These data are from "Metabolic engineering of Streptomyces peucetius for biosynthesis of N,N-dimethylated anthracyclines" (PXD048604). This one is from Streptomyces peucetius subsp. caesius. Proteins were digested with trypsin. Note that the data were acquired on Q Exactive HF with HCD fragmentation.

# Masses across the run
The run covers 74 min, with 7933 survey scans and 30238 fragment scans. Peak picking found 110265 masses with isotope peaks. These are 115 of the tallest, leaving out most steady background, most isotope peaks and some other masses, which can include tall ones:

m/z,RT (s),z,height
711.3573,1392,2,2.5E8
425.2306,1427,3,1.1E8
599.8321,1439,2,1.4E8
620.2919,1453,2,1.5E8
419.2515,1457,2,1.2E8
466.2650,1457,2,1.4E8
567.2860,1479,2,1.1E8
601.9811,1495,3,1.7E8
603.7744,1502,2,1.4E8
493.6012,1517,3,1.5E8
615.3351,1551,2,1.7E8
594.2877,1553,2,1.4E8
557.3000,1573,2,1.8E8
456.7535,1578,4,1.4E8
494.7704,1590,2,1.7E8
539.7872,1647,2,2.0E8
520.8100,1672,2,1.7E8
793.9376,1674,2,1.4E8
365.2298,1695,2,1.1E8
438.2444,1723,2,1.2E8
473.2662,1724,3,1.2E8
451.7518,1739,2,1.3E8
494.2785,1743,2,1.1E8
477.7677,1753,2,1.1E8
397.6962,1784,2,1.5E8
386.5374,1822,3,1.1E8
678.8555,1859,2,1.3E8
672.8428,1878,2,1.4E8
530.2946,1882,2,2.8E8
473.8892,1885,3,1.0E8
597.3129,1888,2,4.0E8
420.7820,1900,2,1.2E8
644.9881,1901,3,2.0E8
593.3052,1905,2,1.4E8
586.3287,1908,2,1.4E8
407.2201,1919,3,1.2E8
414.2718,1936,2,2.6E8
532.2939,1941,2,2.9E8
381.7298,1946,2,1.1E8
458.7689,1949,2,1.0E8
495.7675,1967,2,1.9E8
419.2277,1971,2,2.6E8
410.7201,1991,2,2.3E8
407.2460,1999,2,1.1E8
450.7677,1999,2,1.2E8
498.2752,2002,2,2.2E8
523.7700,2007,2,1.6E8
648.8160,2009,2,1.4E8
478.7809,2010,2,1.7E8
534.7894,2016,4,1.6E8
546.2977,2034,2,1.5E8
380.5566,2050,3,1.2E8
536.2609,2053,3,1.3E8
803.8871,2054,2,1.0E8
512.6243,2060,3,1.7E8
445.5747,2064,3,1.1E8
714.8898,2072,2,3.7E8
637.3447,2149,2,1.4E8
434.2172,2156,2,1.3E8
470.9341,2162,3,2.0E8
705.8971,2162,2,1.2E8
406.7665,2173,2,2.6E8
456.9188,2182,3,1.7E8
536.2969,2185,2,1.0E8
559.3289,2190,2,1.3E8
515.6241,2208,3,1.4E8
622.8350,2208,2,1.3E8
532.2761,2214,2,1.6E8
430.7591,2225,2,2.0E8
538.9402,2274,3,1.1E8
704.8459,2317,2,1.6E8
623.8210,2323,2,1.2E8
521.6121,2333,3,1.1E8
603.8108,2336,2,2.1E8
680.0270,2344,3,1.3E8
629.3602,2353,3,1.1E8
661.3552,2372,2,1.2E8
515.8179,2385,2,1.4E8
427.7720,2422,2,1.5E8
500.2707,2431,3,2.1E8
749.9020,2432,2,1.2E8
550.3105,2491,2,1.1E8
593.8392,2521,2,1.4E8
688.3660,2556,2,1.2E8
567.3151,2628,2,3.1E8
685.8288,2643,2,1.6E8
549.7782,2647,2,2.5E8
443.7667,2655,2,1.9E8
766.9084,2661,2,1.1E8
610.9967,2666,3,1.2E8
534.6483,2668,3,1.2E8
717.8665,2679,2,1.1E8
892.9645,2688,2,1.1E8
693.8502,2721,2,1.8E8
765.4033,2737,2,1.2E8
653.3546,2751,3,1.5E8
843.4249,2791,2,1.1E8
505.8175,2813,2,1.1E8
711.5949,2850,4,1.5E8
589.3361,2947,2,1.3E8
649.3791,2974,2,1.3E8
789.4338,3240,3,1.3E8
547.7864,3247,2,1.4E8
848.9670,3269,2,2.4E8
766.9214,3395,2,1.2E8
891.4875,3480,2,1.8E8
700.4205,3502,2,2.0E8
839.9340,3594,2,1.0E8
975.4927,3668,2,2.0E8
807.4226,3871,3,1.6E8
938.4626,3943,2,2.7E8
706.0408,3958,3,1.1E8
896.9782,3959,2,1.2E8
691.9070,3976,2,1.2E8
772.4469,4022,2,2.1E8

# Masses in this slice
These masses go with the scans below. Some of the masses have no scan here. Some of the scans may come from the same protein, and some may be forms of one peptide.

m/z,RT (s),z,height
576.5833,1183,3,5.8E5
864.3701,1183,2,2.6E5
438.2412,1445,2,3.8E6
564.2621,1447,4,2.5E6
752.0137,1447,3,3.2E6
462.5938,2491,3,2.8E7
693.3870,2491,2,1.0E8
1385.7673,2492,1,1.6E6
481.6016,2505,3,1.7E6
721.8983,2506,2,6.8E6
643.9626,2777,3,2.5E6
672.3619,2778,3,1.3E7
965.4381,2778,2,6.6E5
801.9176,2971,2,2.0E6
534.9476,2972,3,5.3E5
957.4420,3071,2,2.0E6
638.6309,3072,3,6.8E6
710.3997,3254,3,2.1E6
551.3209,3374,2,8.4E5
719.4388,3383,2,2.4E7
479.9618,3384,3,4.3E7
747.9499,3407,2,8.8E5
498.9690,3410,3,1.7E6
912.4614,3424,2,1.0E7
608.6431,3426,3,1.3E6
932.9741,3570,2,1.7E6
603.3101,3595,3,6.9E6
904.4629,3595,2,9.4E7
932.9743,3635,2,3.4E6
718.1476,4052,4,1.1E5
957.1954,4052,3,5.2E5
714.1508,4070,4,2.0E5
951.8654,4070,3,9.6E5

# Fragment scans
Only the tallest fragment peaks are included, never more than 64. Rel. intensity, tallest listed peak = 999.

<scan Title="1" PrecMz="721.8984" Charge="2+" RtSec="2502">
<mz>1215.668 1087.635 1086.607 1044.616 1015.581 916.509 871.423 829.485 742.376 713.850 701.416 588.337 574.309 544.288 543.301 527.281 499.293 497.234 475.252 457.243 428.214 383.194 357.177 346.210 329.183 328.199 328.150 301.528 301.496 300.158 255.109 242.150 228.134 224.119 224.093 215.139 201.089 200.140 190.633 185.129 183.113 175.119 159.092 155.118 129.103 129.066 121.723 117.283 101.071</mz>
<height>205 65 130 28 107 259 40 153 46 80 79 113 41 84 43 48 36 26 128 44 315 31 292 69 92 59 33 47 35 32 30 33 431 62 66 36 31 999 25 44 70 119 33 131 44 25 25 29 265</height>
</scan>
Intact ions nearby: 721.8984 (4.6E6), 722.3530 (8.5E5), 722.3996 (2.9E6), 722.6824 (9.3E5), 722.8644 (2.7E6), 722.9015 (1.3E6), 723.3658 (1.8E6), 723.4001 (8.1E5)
Candidate: (cam)-AVEAVSGALLEQAK
ID confidence: good
Source protein: Chaperonin GroEL (groL, A0ABY6I7C9)
Peak assignments:
ion	m/z
a1	101.071
b1	129.066
y1-H2O	129.103
AL internal	185.129
a2	200.140
EA internal	201.089
b2	228.134
GAL internal	242.150
VEA internal	300.158
y3-H2O	328.199
a3	329.183
y3	346.210
b3	357.177
b4	428.214
y4-H2O	457.243
y4	475.252
y10-H2O++	499.293
b5	527.281
y5	588.337
y6	701.416
b8	742.376
y8	829.485
y9	916.509
y10	1015.581
y11	1086.607
y12	1215.668

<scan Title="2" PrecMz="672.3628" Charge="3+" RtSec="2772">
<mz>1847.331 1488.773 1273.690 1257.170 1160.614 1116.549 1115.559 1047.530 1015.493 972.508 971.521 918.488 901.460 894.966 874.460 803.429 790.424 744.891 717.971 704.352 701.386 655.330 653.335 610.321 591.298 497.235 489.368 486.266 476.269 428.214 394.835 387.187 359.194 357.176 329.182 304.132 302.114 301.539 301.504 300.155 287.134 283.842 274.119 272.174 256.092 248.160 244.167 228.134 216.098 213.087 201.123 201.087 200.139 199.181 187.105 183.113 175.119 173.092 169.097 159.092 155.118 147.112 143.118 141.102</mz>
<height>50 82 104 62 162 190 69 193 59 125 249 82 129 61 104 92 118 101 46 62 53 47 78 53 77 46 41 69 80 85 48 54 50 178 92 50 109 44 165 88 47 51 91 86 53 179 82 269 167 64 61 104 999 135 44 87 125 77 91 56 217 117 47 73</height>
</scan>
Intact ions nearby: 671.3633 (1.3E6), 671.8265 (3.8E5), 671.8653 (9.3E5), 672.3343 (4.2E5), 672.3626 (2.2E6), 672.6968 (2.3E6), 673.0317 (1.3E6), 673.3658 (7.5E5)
Compared with scan 1, this peptide measures about 572.28 Da heavier. Shared peaks include scan 1's b2, b3 and b4. Shifted by that mass: that scan's y3 to 918.488 (y8 here), y4 to 1047.530 (y9 here), y5 to 1160.614 (y10 here), y6 to 1273.690 (y11 here), y9 to 1488.773 (y14 here).
Candidate: (cam)-AVEAVSGALLEQAKDVETK
ID confidence: fair
Source protein: Chaperonin GroEL (groL, A0ABY6I7C9), if the peptide is right
Peak assignments:
ion	m/z
y1	147.112
VS-H2O internal	169.097
EA-CO internal	173.092
VS internal	187.105
a2	200.139
EA internal	201.087
SGA internal	216.098
b2	228.134
y2	248.160
VEA internal	300.155
a3	329.182
b3	357.176
y3-H2O	359.194
EAVS internal	387.187
b4	428.214
y4	476.269
y5	591.298
b7-H2O	653.335
y13++	701.386
y14++	744.891
y7	790.424
y8-NH3	901.460
y8	918.488
y9	1047.530
y10	1160.614
y11	1273.690
y14	1488.773

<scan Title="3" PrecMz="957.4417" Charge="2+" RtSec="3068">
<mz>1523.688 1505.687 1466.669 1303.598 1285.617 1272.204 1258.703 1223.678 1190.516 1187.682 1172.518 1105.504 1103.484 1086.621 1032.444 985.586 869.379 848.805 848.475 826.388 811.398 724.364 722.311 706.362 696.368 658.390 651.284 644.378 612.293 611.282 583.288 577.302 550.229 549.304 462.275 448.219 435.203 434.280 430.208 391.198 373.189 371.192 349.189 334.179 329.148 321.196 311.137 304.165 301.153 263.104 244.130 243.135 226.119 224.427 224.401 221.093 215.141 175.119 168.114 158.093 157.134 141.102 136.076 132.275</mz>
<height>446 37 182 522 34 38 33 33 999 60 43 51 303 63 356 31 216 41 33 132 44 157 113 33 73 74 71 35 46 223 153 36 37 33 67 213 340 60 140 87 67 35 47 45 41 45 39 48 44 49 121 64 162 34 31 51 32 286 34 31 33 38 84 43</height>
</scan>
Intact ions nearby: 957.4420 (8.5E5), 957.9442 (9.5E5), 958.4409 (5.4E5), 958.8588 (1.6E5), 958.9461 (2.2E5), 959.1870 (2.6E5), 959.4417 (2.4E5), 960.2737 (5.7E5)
Candidate: FDKGYISAYFATDMER
ID confidence: firm
Source protein: Chaperonin GroEL (groL, A0ABY6I7C9)
Peak assignments:
ion	m/z
Imm-Y	136.076
y1-NH3	158.093
y1	175.119
GY internal	221.093
DK internal	244.130
b2	263.104
DKG internal	301.153
y2	304.165
YF internal	311.137
GYI internal	334.179
KGY internal	349.189
b3-H2O	373.189
b3	391.198
b4-H2O	430.208
y3	435.203
b4	448.219
KGYI internal	462.275
y4	550.229
a5	583.288
b5	611.282
y5	651.284
a6	696.368
b6-H2O	706.362
y6	722.311
b6	724.364
b7	811.398
y14++	826.388
y7	869.379
y8	1032.444
y9	1103.484
y10-H2O	1172.518
y10	1190.516
y11	1303.598
y12	1466.669
y13-H2O	1505.687
y13	1523.688

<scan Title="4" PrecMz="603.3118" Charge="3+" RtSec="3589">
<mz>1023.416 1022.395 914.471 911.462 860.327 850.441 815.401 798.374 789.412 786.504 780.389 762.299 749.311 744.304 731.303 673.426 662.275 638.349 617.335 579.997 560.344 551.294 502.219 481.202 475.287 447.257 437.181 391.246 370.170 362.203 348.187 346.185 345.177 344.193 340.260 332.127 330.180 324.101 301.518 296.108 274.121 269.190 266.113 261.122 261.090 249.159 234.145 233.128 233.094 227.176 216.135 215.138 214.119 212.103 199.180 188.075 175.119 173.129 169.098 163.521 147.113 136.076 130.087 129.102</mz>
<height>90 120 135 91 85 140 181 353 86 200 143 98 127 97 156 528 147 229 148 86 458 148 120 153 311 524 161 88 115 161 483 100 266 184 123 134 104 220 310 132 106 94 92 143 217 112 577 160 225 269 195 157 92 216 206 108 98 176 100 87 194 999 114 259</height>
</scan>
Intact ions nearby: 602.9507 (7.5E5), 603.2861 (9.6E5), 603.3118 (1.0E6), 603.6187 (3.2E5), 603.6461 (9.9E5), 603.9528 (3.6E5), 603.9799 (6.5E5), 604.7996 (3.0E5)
Candidate: MEASLDDPYILIVNSK
ID confidence: firm
Source protein: Chaperonin GroEL (groL, A0ABY6I7C9)
Peak assignments:
ion	m/z
y1-H2O	129.102
y1-NH3	130.087
Imm-Y	136.076
y1	147.113
IL-CO internal	199.180
VN internal	214.119
y2-H2O	216.135
IL internal	227.176
a2	233.094
PY-CO internal	233.128
y2	234.145
b2	261.090
PY internal	261.122
y3-H2O	330.180
b3	332.127
ILI internal	340.260
y3	348.187
y4	447.257
y8++	475.287
y5	560.344
y6	673.426
b7	762.299
y7	786.504
Likely also present: NPASEYSFLC(cam)YLQSK (3+, m/z 602.95): b2 212.103, y3 362.203, b4 370.170, y5 638.349, b6 662.275, b7 749.311, y7 911.462

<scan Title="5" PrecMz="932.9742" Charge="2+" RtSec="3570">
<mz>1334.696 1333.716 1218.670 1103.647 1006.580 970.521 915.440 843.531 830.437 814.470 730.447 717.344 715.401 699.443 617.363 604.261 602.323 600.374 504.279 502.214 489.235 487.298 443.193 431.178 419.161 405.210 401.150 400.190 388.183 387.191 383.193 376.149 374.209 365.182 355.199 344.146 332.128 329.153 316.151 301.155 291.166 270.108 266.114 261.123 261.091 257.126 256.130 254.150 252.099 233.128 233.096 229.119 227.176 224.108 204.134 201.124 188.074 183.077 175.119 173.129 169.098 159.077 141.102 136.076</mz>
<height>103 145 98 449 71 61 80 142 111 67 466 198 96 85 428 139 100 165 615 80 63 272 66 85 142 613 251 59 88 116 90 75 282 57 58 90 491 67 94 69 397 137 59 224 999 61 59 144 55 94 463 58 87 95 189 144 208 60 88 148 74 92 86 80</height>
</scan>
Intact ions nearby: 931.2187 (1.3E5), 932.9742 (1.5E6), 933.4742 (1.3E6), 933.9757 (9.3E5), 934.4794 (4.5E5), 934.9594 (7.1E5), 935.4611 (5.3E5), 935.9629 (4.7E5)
Candidate: no confident match

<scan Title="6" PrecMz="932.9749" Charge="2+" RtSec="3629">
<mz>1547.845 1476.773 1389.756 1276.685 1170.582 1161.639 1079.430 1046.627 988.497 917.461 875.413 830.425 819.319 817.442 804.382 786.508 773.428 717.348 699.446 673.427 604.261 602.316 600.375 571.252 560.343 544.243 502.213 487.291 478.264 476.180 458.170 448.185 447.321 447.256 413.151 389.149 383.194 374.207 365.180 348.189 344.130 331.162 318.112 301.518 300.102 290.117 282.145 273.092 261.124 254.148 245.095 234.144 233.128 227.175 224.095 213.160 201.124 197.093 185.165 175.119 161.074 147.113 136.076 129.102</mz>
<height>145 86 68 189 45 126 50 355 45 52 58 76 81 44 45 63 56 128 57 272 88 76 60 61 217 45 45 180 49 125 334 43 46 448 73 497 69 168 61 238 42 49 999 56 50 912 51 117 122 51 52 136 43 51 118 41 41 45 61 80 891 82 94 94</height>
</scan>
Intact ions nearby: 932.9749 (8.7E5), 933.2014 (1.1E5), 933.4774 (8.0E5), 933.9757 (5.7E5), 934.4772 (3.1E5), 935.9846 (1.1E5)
Candidate: (cam)-MEASLDDPYILIVNSK
ID confidence: tentative
Next best: M(cam)EASLDDPYILIVNSK [speculative]; ME(cam)ASLDDPYILIVNSK [speculative]
The peaks do not settle the modification site.
Source protein: Chaperonin GroEL (groL, A0ABY6I7C9), if the peptide is right
Peak assignments under the best match:
ion	m/z
y1-H2O	129.102
Imm-Y	136.076
y1	147.113
a1	161.074
IV-CO internal	185.165
SL internal	201.124
IV internal	213.160
IL internal	227.175
PY-CO internal	233.128
y2	234.144
PY internal	261.124
a2	290.117
b2-H2O	300.102
b2	318.112
y3-NH3	331.162
y3	348.189
PYI internal	374.207
b3	389.149
y4	447.256
a4	448.185
b4-H2O	458.170
b4	476.180
PYIL internal	487.291
y5	560.343
b5-H2O	571.252
PYILI internal	600.375
y6	673.427
PYILIV internal	699.446
y7	786.508
b7	819.319
y15-NH3++	830.425
y9	1046.627
b9	1079.430
y10	1161.639
y11	1276.685
y12	1389.756
y13	1476.773
y14	1547.845

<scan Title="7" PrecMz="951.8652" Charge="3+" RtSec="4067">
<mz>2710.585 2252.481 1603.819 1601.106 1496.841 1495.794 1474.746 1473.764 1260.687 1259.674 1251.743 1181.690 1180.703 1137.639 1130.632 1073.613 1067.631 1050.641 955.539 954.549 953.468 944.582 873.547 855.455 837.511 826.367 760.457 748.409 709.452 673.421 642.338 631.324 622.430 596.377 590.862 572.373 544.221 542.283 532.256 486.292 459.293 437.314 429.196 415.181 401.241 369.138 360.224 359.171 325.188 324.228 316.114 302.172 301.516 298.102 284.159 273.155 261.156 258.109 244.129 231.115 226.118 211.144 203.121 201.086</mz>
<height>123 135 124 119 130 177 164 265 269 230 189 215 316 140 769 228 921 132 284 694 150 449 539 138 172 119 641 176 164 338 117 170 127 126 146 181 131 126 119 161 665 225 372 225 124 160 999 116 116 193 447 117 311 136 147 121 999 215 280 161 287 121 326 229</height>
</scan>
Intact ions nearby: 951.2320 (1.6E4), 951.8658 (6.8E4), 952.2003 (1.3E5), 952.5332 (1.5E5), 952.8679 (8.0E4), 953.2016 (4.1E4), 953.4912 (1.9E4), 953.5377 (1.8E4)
Candidate: VMQSGKPLLIIAEDVEGEALSTLVVNK
ID confidence: firm
Source protein: Chaperonin GroEL (groL, A0ABY6I7C9)
Peak assignments:
ion	m/z
AE internal	201.086
a2	203.121
PL internal	211.144
b2	231.115
y2-NH3	244.129
GEA internal	258.109
y2	261.156
SGK internal	273.155
LST-H2O internal	284.159
AED-H2O internal	298.102
LST internal	302.172
AED internal	316.114
PLL internal	324.228
b3	359.171
y3	360.224
AEDV internal	415.181
IAED internal	429.196
y4	459.293
y5	572.373
b11++	590.862
b6	631.324
y6	673.421
b14++	748.409
y7	760.457
y8	873.547
y9	944.582
b9	954.549
b10	1067.631
y10	1073.613
y11	1130.632
b11	1180.703
b12	1251.743
y12	1259.674
y12 isotope	1260.687
y14	1473.764
b14	1495.794

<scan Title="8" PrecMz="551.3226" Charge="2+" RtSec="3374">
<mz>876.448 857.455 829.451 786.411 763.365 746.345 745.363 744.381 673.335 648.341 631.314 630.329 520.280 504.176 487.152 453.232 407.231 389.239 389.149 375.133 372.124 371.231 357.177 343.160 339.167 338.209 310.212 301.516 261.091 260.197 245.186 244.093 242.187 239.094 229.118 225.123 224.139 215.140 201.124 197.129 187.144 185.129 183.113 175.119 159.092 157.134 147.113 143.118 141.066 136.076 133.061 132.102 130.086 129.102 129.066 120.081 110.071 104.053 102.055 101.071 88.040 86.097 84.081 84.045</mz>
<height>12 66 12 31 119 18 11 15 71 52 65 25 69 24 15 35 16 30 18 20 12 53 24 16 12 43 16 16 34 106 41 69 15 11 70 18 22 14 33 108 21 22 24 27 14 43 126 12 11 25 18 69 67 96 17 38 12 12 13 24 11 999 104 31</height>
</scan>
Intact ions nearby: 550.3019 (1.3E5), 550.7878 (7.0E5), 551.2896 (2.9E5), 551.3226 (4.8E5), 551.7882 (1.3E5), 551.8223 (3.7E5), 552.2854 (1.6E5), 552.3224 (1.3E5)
Candidate: KAMLNDIAIL
ID confidence: tentative
Source protein: Chaperonin GroEL (groL, A0ABY6I7C9), if the peptide is right
Peak assignments:
ion	m/z
Imm-K-NH3	84.081
Imm-L/I	86.097
Imm-D	88.040
Imm-M	104.053
y1	132.102
b2-NH3	183.113
y2	245.186
LND internal	343.160
b6	673.335
b7	786.411
b8	857.455

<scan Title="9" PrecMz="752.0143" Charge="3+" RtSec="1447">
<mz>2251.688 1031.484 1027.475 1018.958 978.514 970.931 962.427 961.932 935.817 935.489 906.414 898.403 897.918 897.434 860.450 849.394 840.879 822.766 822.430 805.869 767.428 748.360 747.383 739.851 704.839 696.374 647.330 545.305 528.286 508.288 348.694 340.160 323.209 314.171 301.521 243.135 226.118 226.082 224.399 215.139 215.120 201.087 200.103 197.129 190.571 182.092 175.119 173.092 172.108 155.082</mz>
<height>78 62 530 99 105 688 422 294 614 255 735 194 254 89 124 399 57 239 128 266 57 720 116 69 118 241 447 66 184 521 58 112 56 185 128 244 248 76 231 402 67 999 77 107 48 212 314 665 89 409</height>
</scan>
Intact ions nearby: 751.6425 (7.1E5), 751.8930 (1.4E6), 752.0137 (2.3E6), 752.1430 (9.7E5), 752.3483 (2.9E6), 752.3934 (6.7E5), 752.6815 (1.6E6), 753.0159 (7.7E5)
Candidate: AEIENSDSDYDREK(cam)LQER
ID confidence: tentative
Next best: AEIENSDSDYDRE(cam)KLQER [speculative]
The peaks do not settle the modification site.
Source protein: Chaperonin GroEL (groL, A0ABY6I7C9), if the peptide is right
Peak assignments under the best match:
ion	m/z
a2	173.092
y1	175.119
b2	201.087
EI-CO internal	215.139
EI internal	243.135
b3	314.171
y7++	508.288
y4	545.305
y9++	647.330
y10++	704.839
y11-NH3++	739.851
y11++	748.360
y12++	805.869
y13-NH3++	840.879
y13++	849.394
y14++	906.414
y15-H2O++	961.932
y15-NH3++	962.427
y15++	970.931
y16-NH3++	1018.958
y16++	1027.475

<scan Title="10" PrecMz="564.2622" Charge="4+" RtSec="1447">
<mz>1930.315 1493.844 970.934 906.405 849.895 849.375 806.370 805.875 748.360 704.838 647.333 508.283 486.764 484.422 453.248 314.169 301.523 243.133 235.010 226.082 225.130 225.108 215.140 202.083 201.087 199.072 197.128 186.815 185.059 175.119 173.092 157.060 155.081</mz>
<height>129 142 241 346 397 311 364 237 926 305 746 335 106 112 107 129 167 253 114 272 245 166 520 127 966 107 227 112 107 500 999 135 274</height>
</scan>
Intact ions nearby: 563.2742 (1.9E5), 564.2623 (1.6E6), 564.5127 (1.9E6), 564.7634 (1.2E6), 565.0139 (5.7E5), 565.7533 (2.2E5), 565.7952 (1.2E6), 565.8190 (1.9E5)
Candidate: AEIENSDSDYDREK(cam)LQER
ID confidence: tentative
Next best: AEIENSDSDYDREKLQE(cam)R [speculative]; AEIENSDSDYDRE(cam)KLQER [speculative]
The peaks do not settle the modification site.
Source protein: Chaperonin GroEL (groL, A0ABY6I7C9), if the peptide is right
Peak assignments under the best match:
ion	m/z
a2	173.092
y1	175.119
b2	201.087
NS internal	202.083
EI-CO internal	215.140
EI internal	243.133
b3	314.169
y7++	508.283
y9++	647.333
y10++	704.838
y11++	748.360
y12++	805.875
y12++ isotope	806.370
y13++	849.375
y14++	906.405
y15++	970.934

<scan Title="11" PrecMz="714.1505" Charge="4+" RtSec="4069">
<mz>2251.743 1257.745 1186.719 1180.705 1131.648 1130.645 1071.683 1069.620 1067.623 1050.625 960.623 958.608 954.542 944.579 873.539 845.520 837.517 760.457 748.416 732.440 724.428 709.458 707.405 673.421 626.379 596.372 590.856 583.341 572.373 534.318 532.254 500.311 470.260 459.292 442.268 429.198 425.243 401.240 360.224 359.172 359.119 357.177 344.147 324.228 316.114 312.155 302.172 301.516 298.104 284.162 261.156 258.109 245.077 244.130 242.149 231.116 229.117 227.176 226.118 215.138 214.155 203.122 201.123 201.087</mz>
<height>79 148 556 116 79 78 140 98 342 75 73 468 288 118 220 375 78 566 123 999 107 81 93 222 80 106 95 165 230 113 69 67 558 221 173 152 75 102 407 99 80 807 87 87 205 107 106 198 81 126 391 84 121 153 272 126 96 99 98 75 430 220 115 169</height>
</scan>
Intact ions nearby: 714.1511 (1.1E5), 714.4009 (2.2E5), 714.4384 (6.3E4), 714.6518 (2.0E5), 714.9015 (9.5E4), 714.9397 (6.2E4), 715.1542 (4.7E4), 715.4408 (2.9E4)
The same neutral mass as scan 7, in a different charge state and at about the same time. Shared peaks include that scan's y3, y4, y5, y6, y7, y8, y9 and y11.
Candidate: VMQSGKPLLIIAEDVEGEALSTLVVNK
ID confidence: firm
Source protein: Chaperonin GroEL (groL, A0ABY6I7C9)
Peak assignments:
ion	m/z
a2	203.122
b2	231.116
y2-NH3	244.130
GEA internal	258.109
y2	261.156
LST-H2O internal	284.162
AED-H2O internal	298.104
LST internal	302.172
AED internal	316.114
PLL internal	324.228
EDV internal	344.147
b3	359.172
y3	360.224
STLV internal	401.240
IAED internal	429.198
y4-NH3	442.268
y4	459.292
b10++	534.318
y5	572.373
b11++	590.856
b12++	626.379
y6	673.421
b14++	748.416
y7	760.457
y8	873.539
y9	944.579
b9	954.542
b10	1067.623
y11	1130.645
y11 isotope	1131.648
b11	1180.705

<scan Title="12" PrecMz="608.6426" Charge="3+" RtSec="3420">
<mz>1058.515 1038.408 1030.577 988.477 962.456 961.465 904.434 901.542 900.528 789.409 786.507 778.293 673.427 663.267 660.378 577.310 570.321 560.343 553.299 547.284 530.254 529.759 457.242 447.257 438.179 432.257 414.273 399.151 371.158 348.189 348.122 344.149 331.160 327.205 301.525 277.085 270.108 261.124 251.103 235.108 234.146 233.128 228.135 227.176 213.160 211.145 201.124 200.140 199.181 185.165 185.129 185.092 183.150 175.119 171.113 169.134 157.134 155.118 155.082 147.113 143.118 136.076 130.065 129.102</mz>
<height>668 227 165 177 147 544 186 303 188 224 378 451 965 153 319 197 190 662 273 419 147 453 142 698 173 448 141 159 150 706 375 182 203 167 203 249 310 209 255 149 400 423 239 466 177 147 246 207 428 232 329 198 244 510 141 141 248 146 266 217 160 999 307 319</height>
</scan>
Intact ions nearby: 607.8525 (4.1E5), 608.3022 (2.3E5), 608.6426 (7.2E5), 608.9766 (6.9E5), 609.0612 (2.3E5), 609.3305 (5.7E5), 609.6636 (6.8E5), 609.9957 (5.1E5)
Compared with scan 4, this peptide measures about 15.99 Da heavier. Shared peaks include that scan's y1, y2, y3, y4, y5, y6 and y7. Moved by the same mass: scan 4's b2 to 277.085, b3 to 348.122, b7 to 778.293.
Candidate: M(ox)EASLDDPYILIVNSK
ID confidence: firm
Source protein: Chaperonin GroEL (groL, A0ABY6I7C9)
Peak assignments:
ion	m/z
y1-H2O	129.102
Imm-Y	136.076
y1	147.113
y2	234.146
b2	277.085
IVN internal	327.205
y3-NH3	331.160
LDD internal	344.149
b3	348.122
y3	348.189
b4-CH4SO	371.158
y4	447.257
y5	560.343
b6	663.267
y6	673.427
b7	778.293
y7	786.507
b9	1038.408

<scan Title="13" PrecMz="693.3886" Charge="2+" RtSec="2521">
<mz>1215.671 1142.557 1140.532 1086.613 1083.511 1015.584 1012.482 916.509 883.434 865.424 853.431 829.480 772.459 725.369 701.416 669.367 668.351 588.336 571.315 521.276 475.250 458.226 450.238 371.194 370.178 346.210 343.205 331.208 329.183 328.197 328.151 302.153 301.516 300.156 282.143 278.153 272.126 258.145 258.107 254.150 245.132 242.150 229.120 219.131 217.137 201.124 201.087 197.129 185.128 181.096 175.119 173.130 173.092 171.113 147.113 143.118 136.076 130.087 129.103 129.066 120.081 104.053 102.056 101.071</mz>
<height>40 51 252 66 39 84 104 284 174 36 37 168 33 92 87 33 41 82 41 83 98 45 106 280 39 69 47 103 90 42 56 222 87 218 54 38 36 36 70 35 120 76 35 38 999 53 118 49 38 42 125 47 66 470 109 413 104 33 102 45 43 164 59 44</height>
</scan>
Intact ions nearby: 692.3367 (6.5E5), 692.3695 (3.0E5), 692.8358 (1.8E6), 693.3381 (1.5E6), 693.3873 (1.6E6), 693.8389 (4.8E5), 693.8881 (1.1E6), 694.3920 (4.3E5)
Against scan 1, the neutral mass is about 57.02 Da lighter. The peaks in common include scan 1's y4, y5, y6, y8, y9, y10, y11 and y12. Moved by the same mass: scan 1's b2 to 171.113, b3 to 300.156, b4 to 371.194.
Candidate: AVEAVSGALLEQAK
ID confidence: firm
Source protein: Chaperonin GroEL (groL, A0ABY6I7C9)
Peak assignments:
ion	m/z
Imm-Q	101.071
Imm-E	102.056
GA internal	129.066
y1-H2O	129.103
y1-NH3	130.087
a2	143.118
y1	147.113
b2	171.113
EA-CO internal	173.092
AL internal	185.128
EA internal	201.087
y2-NH3	201.124
VE internal	229.120
GAL internal	242.150
EQ internal	258.107
AVS internal	258.145
b3-H2O	282.143
b3	300.156
y3-H2O	328.197
y3-NH3	329.183
y3	346.210
b4	371.194
y4-NH3	458.226
y4	475.250
y5-NH3	571.315
y5	588.336
y6	701.416
y7	772.459
y8	829.480
y9	916.509
y10	1015.584
y11	1086.613
y12	1215.671
Likely also present: MIGAEGTGFATAMK (2+, m/z 692.84): b2 245.132, y2 278.153, b3 302.153, y4 450.238, y5 521.276, y7 725.369, y9 883.434, y10 1012.482, y11 1083.511, y12 1140.532

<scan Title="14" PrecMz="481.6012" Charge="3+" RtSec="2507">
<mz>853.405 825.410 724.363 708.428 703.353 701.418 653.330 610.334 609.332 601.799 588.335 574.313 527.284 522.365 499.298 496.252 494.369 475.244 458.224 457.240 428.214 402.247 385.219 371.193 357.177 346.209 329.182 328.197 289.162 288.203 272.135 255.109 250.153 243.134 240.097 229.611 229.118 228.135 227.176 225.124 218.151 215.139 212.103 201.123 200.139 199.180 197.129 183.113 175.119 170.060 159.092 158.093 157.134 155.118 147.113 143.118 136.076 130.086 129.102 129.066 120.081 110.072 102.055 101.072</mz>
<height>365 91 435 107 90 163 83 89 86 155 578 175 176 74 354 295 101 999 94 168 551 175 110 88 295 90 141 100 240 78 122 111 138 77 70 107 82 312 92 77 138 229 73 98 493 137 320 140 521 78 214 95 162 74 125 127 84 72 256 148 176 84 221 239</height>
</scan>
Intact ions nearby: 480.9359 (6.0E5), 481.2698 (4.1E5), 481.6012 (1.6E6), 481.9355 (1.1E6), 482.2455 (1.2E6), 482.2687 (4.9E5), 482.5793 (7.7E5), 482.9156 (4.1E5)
Same neutral mass as scan 1, in a different charge state and at about the same time. The peaks in common include scan 1's b1, b2, b3, b4, b5, y3, y5 and y6.
Candidate: (cam)-AVEAVSGALLEQAK
ID confidence: good
Source protein: Chaperonin GroEL (groL, A0ABY6I7C9)
Peak assignments:
ion	m/z
a1	101.072
Imm-E	102.055
b1	129.066
y1-H2O	129.102
y1-NH3	130.086
y1	147.113
LL-CO internal	199.180
a2	200.139
y2-NH3	201.123
LE-CO internal	215.139
y2	218.151
LE-H2O internal	225.124
LL internal	227.176
b2	228.135
VE internal	229.118
LE internal	243.134
y3-H2O	328.197
a3	329.182
y3	346.209
b3	357.177
LEQ internal	371.193
b4	428.214
y4-H2O	457.240
y4-NH3	458.224
b5	527.284
y5	588.335
b7-H2O	653.330
y6	701.418
b8-H2O	724.363

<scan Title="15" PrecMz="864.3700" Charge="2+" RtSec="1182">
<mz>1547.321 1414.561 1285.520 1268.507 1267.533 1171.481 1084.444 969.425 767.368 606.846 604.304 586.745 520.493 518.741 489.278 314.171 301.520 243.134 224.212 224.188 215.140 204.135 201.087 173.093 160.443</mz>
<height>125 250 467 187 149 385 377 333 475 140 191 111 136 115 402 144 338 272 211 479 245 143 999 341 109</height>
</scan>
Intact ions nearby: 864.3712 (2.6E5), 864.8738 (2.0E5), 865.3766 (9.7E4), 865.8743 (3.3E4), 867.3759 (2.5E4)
Candidate: AEIENSDSDYDREK(cam)
ID confidence: fair
Next best: AEIENSDSDYDRE(cam)K [speculative]
The peaks do not settle the modification site.
Source protein: Chaperonin GroEL (groL, A0ABY6I7C9), if the peptide is right
Peak assignments under the best match:
ion	m/z
a2	173.093
b2	201.087
y1	204.135
EI-CO internal	215.140
EI internal	243.134
b3	314.171
y3	489.278
y4	604.304
y5	767.368
y7	969.425
y8	1084.444
y9	1171.481
y10-H2O	1267.533
y10-NH3	1268.507
y10	1285.520
y11	1414.561

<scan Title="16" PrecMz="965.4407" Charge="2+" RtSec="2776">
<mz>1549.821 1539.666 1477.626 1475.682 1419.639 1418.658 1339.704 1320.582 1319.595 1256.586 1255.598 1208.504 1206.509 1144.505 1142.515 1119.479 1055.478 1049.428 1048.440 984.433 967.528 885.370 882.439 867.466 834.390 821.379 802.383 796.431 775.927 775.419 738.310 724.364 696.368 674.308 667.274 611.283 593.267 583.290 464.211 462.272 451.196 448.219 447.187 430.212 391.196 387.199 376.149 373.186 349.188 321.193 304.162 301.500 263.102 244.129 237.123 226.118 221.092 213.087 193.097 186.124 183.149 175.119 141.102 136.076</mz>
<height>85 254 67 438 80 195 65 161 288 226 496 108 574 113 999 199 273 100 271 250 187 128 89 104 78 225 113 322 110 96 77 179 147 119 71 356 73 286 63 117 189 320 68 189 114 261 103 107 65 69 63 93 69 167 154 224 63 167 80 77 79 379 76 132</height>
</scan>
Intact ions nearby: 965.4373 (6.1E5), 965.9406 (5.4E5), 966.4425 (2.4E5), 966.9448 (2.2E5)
Against scan 3, the neutral mass is about 16.00 Da heavier. Shared peaks include scan 3's b2, b3, b4, b5, b6, y1 and y2. Moved by the same mass: that scan's y3 to 451.196, y5 to 667.274, y6 to 738.310, y7 to 885.370, y8 to 1048.440.
Candidate: FDKGYISAYFATDM(ox)ER
ID confidence: firm
Source protein: Chaperonin GroEL (groL, A0ABY6I7C9)
Peak assignments:
ion	m/z
Imm-Y	136.076
y1	175.119
b2	263.102
y2	304.162
KGY internal	349.188
b3-H2O	373.186
y3-CH4SO	387.199
b3	391.196
b4-H2O	430.212
b4	448.219
y3	451.196
KGYI internal	462.272
DKGY internal	464.211
a5	583.290
b5-H2O	593.267
b5	611.283
y5	667.274
y6-CH4SO	674.308
a6	696.368
b6	724.364
y6	738.310
y7-CH4SO	821.379
y14++	834.390
b8	882.439
y7	885.370
y8	1048.440
y9-CH4SO	1055.478
y9	1119.479
y10-CH4SO	1142.515
y10	1206.509
y11-CH4SO	1255.598
y11	1319.595
y12-CH4SO	1418.658
y13-CH4SO	1475.682
y13	1539.666

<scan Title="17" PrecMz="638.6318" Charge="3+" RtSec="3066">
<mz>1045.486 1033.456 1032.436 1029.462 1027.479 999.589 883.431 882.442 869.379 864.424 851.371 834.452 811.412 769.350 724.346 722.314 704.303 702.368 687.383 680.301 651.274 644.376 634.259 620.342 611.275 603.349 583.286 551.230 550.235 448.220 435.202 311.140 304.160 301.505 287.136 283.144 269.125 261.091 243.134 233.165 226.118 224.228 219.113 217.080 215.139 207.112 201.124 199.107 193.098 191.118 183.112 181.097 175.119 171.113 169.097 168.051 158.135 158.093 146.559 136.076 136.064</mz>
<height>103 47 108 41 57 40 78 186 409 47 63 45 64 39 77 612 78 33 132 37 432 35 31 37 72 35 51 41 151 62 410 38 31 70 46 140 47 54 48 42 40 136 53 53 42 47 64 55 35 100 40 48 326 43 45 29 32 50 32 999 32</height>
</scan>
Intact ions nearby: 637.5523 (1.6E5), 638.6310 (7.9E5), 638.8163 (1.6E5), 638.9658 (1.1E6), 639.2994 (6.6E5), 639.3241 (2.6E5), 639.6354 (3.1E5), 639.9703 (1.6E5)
Same neutral mass as scan 3, at another charge and at about the same time. The peaks in common include scan 3's y1, y2, y3, y4, y5, y6, y7 and y8.
Candidate: FDKGYISAYFATDMER
ID confidence: firm
Source protein: Chaperonin GroEL (groL, A0ABY6I7C9)
Peak assignments:
ion	m/z
Imm-Y	136.076
y1-NH3	158.093
y1	175.119
IS-H2O internal	183.112
FA-CO internal	191.118
IS internal	201.124
TD internal	217.080
FA internal	219.113
ME internal	261.091
YF-CO internal	283.144
y2-NH3	287.136
y2	304.160
YF internal	311.140
y3	435.202
b4	448.220
y4	550.235
a5	583.286
b5	611.275
y5-NH3	634.259
y5	651.274
y6-H2O	704.303
y6	722.314
b7	811.412
y7-H2O	851.371
b8-H2O	864.424
y7	869.379
b8	882.442
b9-H2O	1027.479
y8	1032.436
b9	1045.486

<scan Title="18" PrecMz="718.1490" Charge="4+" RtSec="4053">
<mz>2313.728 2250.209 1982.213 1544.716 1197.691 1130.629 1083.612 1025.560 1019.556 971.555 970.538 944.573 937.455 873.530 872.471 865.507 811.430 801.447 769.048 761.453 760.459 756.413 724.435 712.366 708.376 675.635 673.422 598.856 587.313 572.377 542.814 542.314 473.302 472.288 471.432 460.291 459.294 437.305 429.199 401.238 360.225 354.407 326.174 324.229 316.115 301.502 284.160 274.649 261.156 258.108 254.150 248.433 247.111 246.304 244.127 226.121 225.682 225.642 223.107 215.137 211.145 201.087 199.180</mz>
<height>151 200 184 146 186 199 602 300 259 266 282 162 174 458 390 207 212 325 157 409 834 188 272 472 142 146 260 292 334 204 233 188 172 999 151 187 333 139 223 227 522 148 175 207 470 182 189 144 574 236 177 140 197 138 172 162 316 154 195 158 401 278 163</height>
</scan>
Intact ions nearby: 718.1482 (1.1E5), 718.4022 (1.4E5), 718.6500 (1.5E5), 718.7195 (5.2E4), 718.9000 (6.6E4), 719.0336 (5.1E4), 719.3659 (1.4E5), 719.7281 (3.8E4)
Compared with scan 7, this peptide measures about 15.99 Da heavier. Recurring here: that scan's y3, y4, y5, y6, y7, y8, y9 and y11. Moved by the same mass, divided by the ion's charge: scan 7's b2 to 247.111, b9 to 970.538, b10 to 1083.612, b11++ to 598.856, b14++ to 756.413.
Candidate: VM(ox)QSGKPLLIIAEDVEGEALSTLVVNK
ID confidence: firm
Source protein: Chaperonin GroEL (groL, A0ABY6I7C9)
Peak assignments:
ion	m/z
y2-NH3	244.127
b2	247.111
GEA internal	258.108
y2	261.156
AED internal	316.115
PLL internal	324.229
y3	360.225
STLV internal	401.238
IAED internal	429.199
y4	459.294
b10++	542.314
b10++ isotope	542.814
y5	572.377
b11++	598.856
y6	673.422
b14++	756.413
y7	760.459
y8	873.530
y9	944.573
b9	970.538
b10	1083.612
y11	1130.629

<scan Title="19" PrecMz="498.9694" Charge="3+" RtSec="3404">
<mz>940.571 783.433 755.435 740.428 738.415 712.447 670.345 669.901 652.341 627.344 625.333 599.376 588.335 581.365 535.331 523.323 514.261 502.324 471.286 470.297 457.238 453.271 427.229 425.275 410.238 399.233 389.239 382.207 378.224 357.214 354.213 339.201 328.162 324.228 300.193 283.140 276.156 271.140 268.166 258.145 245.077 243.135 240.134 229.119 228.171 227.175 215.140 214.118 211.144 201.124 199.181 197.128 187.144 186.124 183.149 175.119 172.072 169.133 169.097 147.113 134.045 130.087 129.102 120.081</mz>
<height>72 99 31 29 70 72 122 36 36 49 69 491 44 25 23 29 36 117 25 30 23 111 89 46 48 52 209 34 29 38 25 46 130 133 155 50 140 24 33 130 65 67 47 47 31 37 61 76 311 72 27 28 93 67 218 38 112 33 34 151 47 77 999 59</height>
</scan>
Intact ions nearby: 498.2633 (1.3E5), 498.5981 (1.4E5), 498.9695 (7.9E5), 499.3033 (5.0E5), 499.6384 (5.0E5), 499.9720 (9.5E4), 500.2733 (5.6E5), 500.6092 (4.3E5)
Candidate: (cam)-VGNVKDLLPLLEK
ID confidence: good
Source protein: Chaperonin GroEL (groL, A0ABY6I7C9)
Peak assignments:
ion	m/z
a1	129.102
y1-NH3	130.087
y1	147.113
GN internal	172.072
LP-CO internal	183.149
a2	186.124
LL-CO internal	199.181
DL-CO internal	201.124
LP internal	211.144
b2	214.118
LE-CO internal	215.140
LL internal	227.175
VK internal	228.171
DL internal	229.119
LE internal	243.135
y2-H2O	258.145
GNV internal	271.140
y2	276.156
y5++	300.193
LLP internal	324.228
b3	328.162
KDL internal	357.214
y3	389.239
a4	399.233
b4	427.229
PLLE internal	453.271
NVKD internal	457.238
KDLL internal	470.297
y4	502.324
y5-H2O	581.365
y5	599.376
b6-H2O	652.341
y12++	669.901
b6	670.345
b7	783.433
y8	940.571

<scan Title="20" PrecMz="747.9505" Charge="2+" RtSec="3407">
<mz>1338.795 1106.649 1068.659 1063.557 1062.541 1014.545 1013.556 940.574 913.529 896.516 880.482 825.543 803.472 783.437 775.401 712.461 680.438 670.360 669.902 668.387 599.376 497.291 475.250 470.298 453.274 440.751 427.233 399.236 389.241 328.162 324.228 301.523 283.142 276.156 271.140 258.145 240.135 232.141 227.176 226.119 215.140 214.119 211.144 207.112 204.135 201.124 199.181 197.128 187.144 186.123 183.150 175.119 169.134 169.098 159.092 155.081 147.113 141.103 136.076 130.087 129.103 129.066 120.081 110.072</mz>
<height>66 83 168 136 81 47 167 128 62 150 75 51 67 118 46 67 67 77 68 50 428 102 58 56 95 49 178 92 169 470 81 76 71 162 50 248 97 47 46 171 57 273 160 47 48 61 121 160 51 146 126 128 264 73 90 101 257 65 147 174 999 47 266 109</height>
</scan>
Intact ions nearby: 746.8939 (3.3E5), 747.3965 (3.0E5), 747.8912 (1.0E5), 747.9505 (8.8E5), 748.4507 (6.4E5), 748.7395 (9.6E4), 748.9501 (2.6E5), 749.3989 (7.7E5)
Same neutral mass as scan 19, in a different charge state and at about the same time. The peaks in common include scan 19's b6, b7, y1, y2, y3, y5, y8 and y12++.
Candidate: (cam)-VGNVKDLLPLLEK
ID confidence: good
Source protein: Chaperonin GroEL (groL, A0ABY6I7C9)
Peak assignments:
ion	m/z
a1	129.103
y1-NH3	130.087
y1	147.113
LP-CO internal	183.150
a2	186.123
LL-CO internal	199.181
LP internal	211.144
b2	214.119
LL internal	227.176
y2-H2O	258.145
GNV internal	271.140
y2	276.156
LLP internal	324.228
b3	328.162
y3	389.241
a4	399.236
b4	427.233
PLLE internal	453.274
KDLL internal	470.298
b9++	497.291
y5	599.376
y12++	669.902
b6	670.360
y6	712.461
b7	783.437
y7	825.543
b8	896.516
y8	940.574
y9	1068.659
b10	1106.649
y12	1338.795

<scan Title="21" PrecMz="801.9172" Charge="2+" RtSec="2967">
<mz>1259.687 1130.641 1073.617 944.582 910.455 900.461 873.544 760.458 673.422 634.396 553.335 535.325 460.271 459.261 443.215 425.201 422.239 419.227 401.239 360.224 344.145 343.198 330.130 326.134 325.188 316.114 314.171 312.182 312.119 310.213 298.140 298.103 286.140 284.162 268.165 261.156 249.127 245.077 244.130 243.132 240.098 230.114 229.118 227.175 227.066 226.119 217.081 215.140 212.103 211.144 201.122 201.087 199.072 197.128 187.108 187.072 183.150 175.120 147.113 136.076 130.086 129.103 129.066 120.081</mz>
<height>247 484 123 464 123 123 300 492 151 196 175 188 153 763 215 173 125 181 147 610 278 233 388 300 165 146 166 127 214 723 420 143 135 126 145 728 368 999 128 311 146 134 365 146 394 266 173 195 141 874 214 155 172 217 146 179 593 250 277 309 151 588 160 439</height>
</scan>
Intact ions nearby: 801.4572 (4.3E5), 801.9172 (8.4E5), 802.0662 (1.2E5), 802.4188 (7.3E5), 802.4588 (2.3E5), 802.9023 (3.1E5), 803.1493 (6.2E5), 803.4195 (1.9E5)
Compared with scan 11, this peptide measures about 1250.75 Da lighter. Recurring here: scan 11's y2, y3, y6, y7, y8, y9 and y11.
Candidate: EDVEGEALSTLVVNK
ID confidence: firm
Source protein: Chaperonin GroEL (groL, A0ABY6I7C9)
Peak assignments:
ion	m/z
y1-H2O	129.103
y1-NH3	130.086
y1	147.113
a2	217.081
b2-H2O	227.066
y2-NH3	244.130
b2	245.077
y2	261.156
VEG internal	286.140
EGE-H2O internal	298.103
EAL internal	314.171
EGE internal	316.114
b3-H2O	326.134
y3-NH3	343.198
b3	344.145
y3	360.224
STLV internal	401.239
y6	673.422
y7	760.458
y8	873.544
y9	944.582
y10	1073.617
y11	1130.641
y12	1259.687

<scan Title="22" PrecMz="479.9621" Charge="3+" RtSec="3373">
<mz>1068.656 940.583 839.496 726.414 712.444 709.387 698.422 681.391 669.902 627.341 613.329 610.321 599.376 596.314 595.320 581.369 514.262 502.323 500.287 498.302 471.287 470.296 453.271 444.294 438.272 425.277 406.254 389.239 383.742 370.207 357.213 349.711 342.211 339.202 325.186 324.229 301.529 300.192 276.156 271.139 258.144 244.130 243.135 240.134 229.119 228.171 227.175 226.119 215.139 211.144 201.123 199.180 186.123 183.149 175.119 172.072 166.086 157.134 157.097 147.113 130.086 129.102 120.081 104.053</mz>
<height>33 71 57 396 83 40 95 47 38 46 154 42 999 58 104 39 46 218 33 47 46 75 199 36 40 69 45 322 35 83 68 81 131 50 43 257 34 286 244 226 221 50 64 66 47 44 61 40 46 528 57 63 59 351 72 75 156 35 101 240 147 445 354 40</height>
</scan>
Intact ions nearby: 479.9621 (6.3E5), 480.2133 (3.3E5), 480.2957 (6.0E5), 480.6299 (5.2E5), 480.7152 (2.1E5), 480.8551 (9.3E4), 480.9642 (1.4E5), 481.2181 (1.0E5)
Compared with scan 19, this peptide measures about 57.02 Da lighter. The peaks in common include that scan's y1, y2, y3, y4, y5, y5++ and y12++. Moved by the same mass: that scan's b2 to 157.097, b3 to 271.139, b4 to 370.207, b6 to 613.329, b7 to 726.414.
Candidate: VGNVKDLLPLLEK
ID confidence: firm
Source protein: Chaperonin GroEL (groL, A0ABY6I7C9)
Peak assignments:
ion	m/z
a2	129.102
y1-NH3	130.086
y1	147.113
b2	157.097
GN internal	172.072
LP-CO internal	183.149
LL-CO internal	199.180
DL-CO internal	201.123
LP internal	211.144
LE-CO internal	215.139
LL internal	227.175
VK internal	228.171
DL internal	229.119
LE internal	243.135
KD internal	244.130
y2-H2O	258.144
b3	271.139
y2	276.156
y5++	300.192
LLP internal	324.229
a4	342.211
KDL internal	357.213
b4	370.207
y3	389.239
PLLE internal	453.271
KDLL internal	470.296
b5	498.302
y4	502.323
y5-H2O	581.369
b6-H2O	595.320
y5	599.376
b6	613.329
y12++	669.902
a7	698.422
b7-NH3	709.387
b7	726.414
b8	839.496
y9	1068.656

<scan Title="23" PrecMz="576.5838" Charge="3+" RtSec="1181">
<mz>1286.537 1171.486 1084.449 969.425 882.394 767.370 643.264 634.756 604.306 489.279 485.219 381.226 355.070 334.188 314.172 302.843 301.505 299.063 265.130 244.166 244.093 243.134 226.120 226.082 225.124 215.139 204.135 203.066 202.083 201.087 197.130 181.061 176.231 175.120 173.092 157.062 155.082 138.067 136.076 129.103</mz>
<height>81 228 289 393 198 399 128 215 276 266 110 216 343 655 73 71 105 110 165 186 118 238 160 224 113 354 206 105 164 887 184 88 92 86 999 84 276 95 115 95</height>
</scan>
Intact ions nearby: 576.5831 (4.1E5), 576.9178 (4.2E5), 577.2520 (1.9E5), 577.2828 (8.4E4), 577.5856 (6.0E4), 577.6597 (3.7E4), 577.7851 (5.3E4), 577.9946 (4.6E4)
Candidate: AEIENSDSDYDREK(cam)
ID confidence: tentative
Next best: AEIENSDSDYDRE(cam)K [speculative]
The peaks do not settle the modification site.
Source protein: Chaperonin GroEL (groL, A0ABY6I7C9), if the peptide is right
Peak assignments under the best match:
ion	m/z
Imm-Y	136.076
a2	173.092
b2	201.087
NS internal	202.083
SD internal	203.066
y1	204.135
EI-CO internal	215.139
EI-H2O internal	225.124
EN-H2O internal	226.082
EI internal	243.134
EN internal	244.093
b3	314.172
y7++	485.219
y3	489.279
y4	604.306
y10-NH3++	634.756
y10++	643.264
y5	767.370
y6	882.394
y7	969.425
y8	1084.449
y9	1171.486

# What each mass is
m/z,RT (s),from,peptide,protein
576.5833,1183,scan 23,AEIENSDSDYDREK(cam) (uncertain),"groL, if the peptide is right"
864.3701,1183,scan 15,AEIENSDSDYDREK(cam) (uncertain),"groL, if the peptide is right"
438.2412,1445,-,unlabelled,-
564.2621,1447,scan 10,AEIENSDSDYDREK(cam)LQER (uncertain),"groL, if the peptide is right"
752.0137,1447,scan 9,AEIENSDSDYDREK(cam)LQER (uncertain),"groL, if the peptide is right"
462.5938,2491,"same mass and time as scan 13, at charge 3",AVEAVSGALLEQAK,groL
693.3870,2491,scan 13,AVEAVSGALLEQAK,groL
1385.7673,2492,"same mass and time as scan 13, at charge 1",AVEAVSGALLEQAK,groL
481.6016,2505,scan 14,(cam)-AVEAVSGALLEQAK,groL
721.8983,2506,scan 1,(cam)-AVEAVSGALLEQAK,groL
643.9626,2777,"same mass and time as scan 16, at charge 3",FDKGYISAYFATDM(ox)ER,groL
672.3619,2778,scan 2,(cam)-AVEAVSGALLEQAKDVETK (uncertain),"groL, if the peptide is right"
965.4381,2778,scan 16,FDKGYISAYFATDM(ox)ER,groL
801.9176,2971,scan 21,EDVEGEALSTLVVNK,groL
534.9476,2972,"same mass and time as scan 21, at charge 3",EDVEGEALSTLVVNK,groL
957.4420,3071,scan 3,FDKGYISAYFATDMER,groL
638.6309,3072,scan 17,FDKGYISAYFATDMER,groL
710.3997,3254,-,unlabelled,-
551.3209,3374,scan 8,KAMLNDIAIL (uncertain),"groL, if the peptide is right"
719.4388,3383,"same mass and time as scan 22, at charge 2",VGNVKDLLPLLEK,groL
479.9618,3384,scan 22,VGNVKDLLPLLEK,groL
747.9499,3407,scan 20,(cam)-VGNVKDLLPLLEK,groL
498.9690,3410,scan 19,(cam)-VGNVKDLLPLLEK,groL
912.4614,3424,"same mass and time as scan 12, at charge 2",M(ox)EASLDDPYILIVNSK,groL
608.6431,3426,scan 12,M(ox)EASLDDPYILIVNSK,groL
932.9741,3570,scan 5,unlabelled,-
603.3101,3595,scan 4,MEASLDDPYILIVNSK,groL
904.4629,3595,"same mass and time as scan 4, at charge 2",MEASLDDPYILIVNSK,groL
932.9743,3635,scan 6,(cam)-MEASLDDPYILIVNSK (only a guess),"groL, if the peptide is right"
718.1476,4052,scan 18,VM(ox)QSGKPLLIIAEDVEGEALSTLVVNK,groL
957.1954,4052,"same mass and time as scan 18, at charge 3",VM(ox)QSGKPLLIIAEDVEGEALSTLVVNK,groL
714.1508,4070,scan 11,VMQSGKPLLIIAEDVEGEALSTLVVNK,groL
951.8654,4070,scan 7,VMQSGKPLLIIAEDVEGEALSTLVVNK,groL

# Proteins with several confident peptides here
- Scans 1, 3, 4, 7, 11, 12, 13, 14, 16, 17, 18, 19, 20, 21 and 22: 6 peptides of Chaperonin GroEL (groL, A0ABY6I7C9). These scans cover residues 122-135 and 193-264 of its 540 residues. Scans 2, 6, 8, 9, 10, 15 and 23 may belong here too.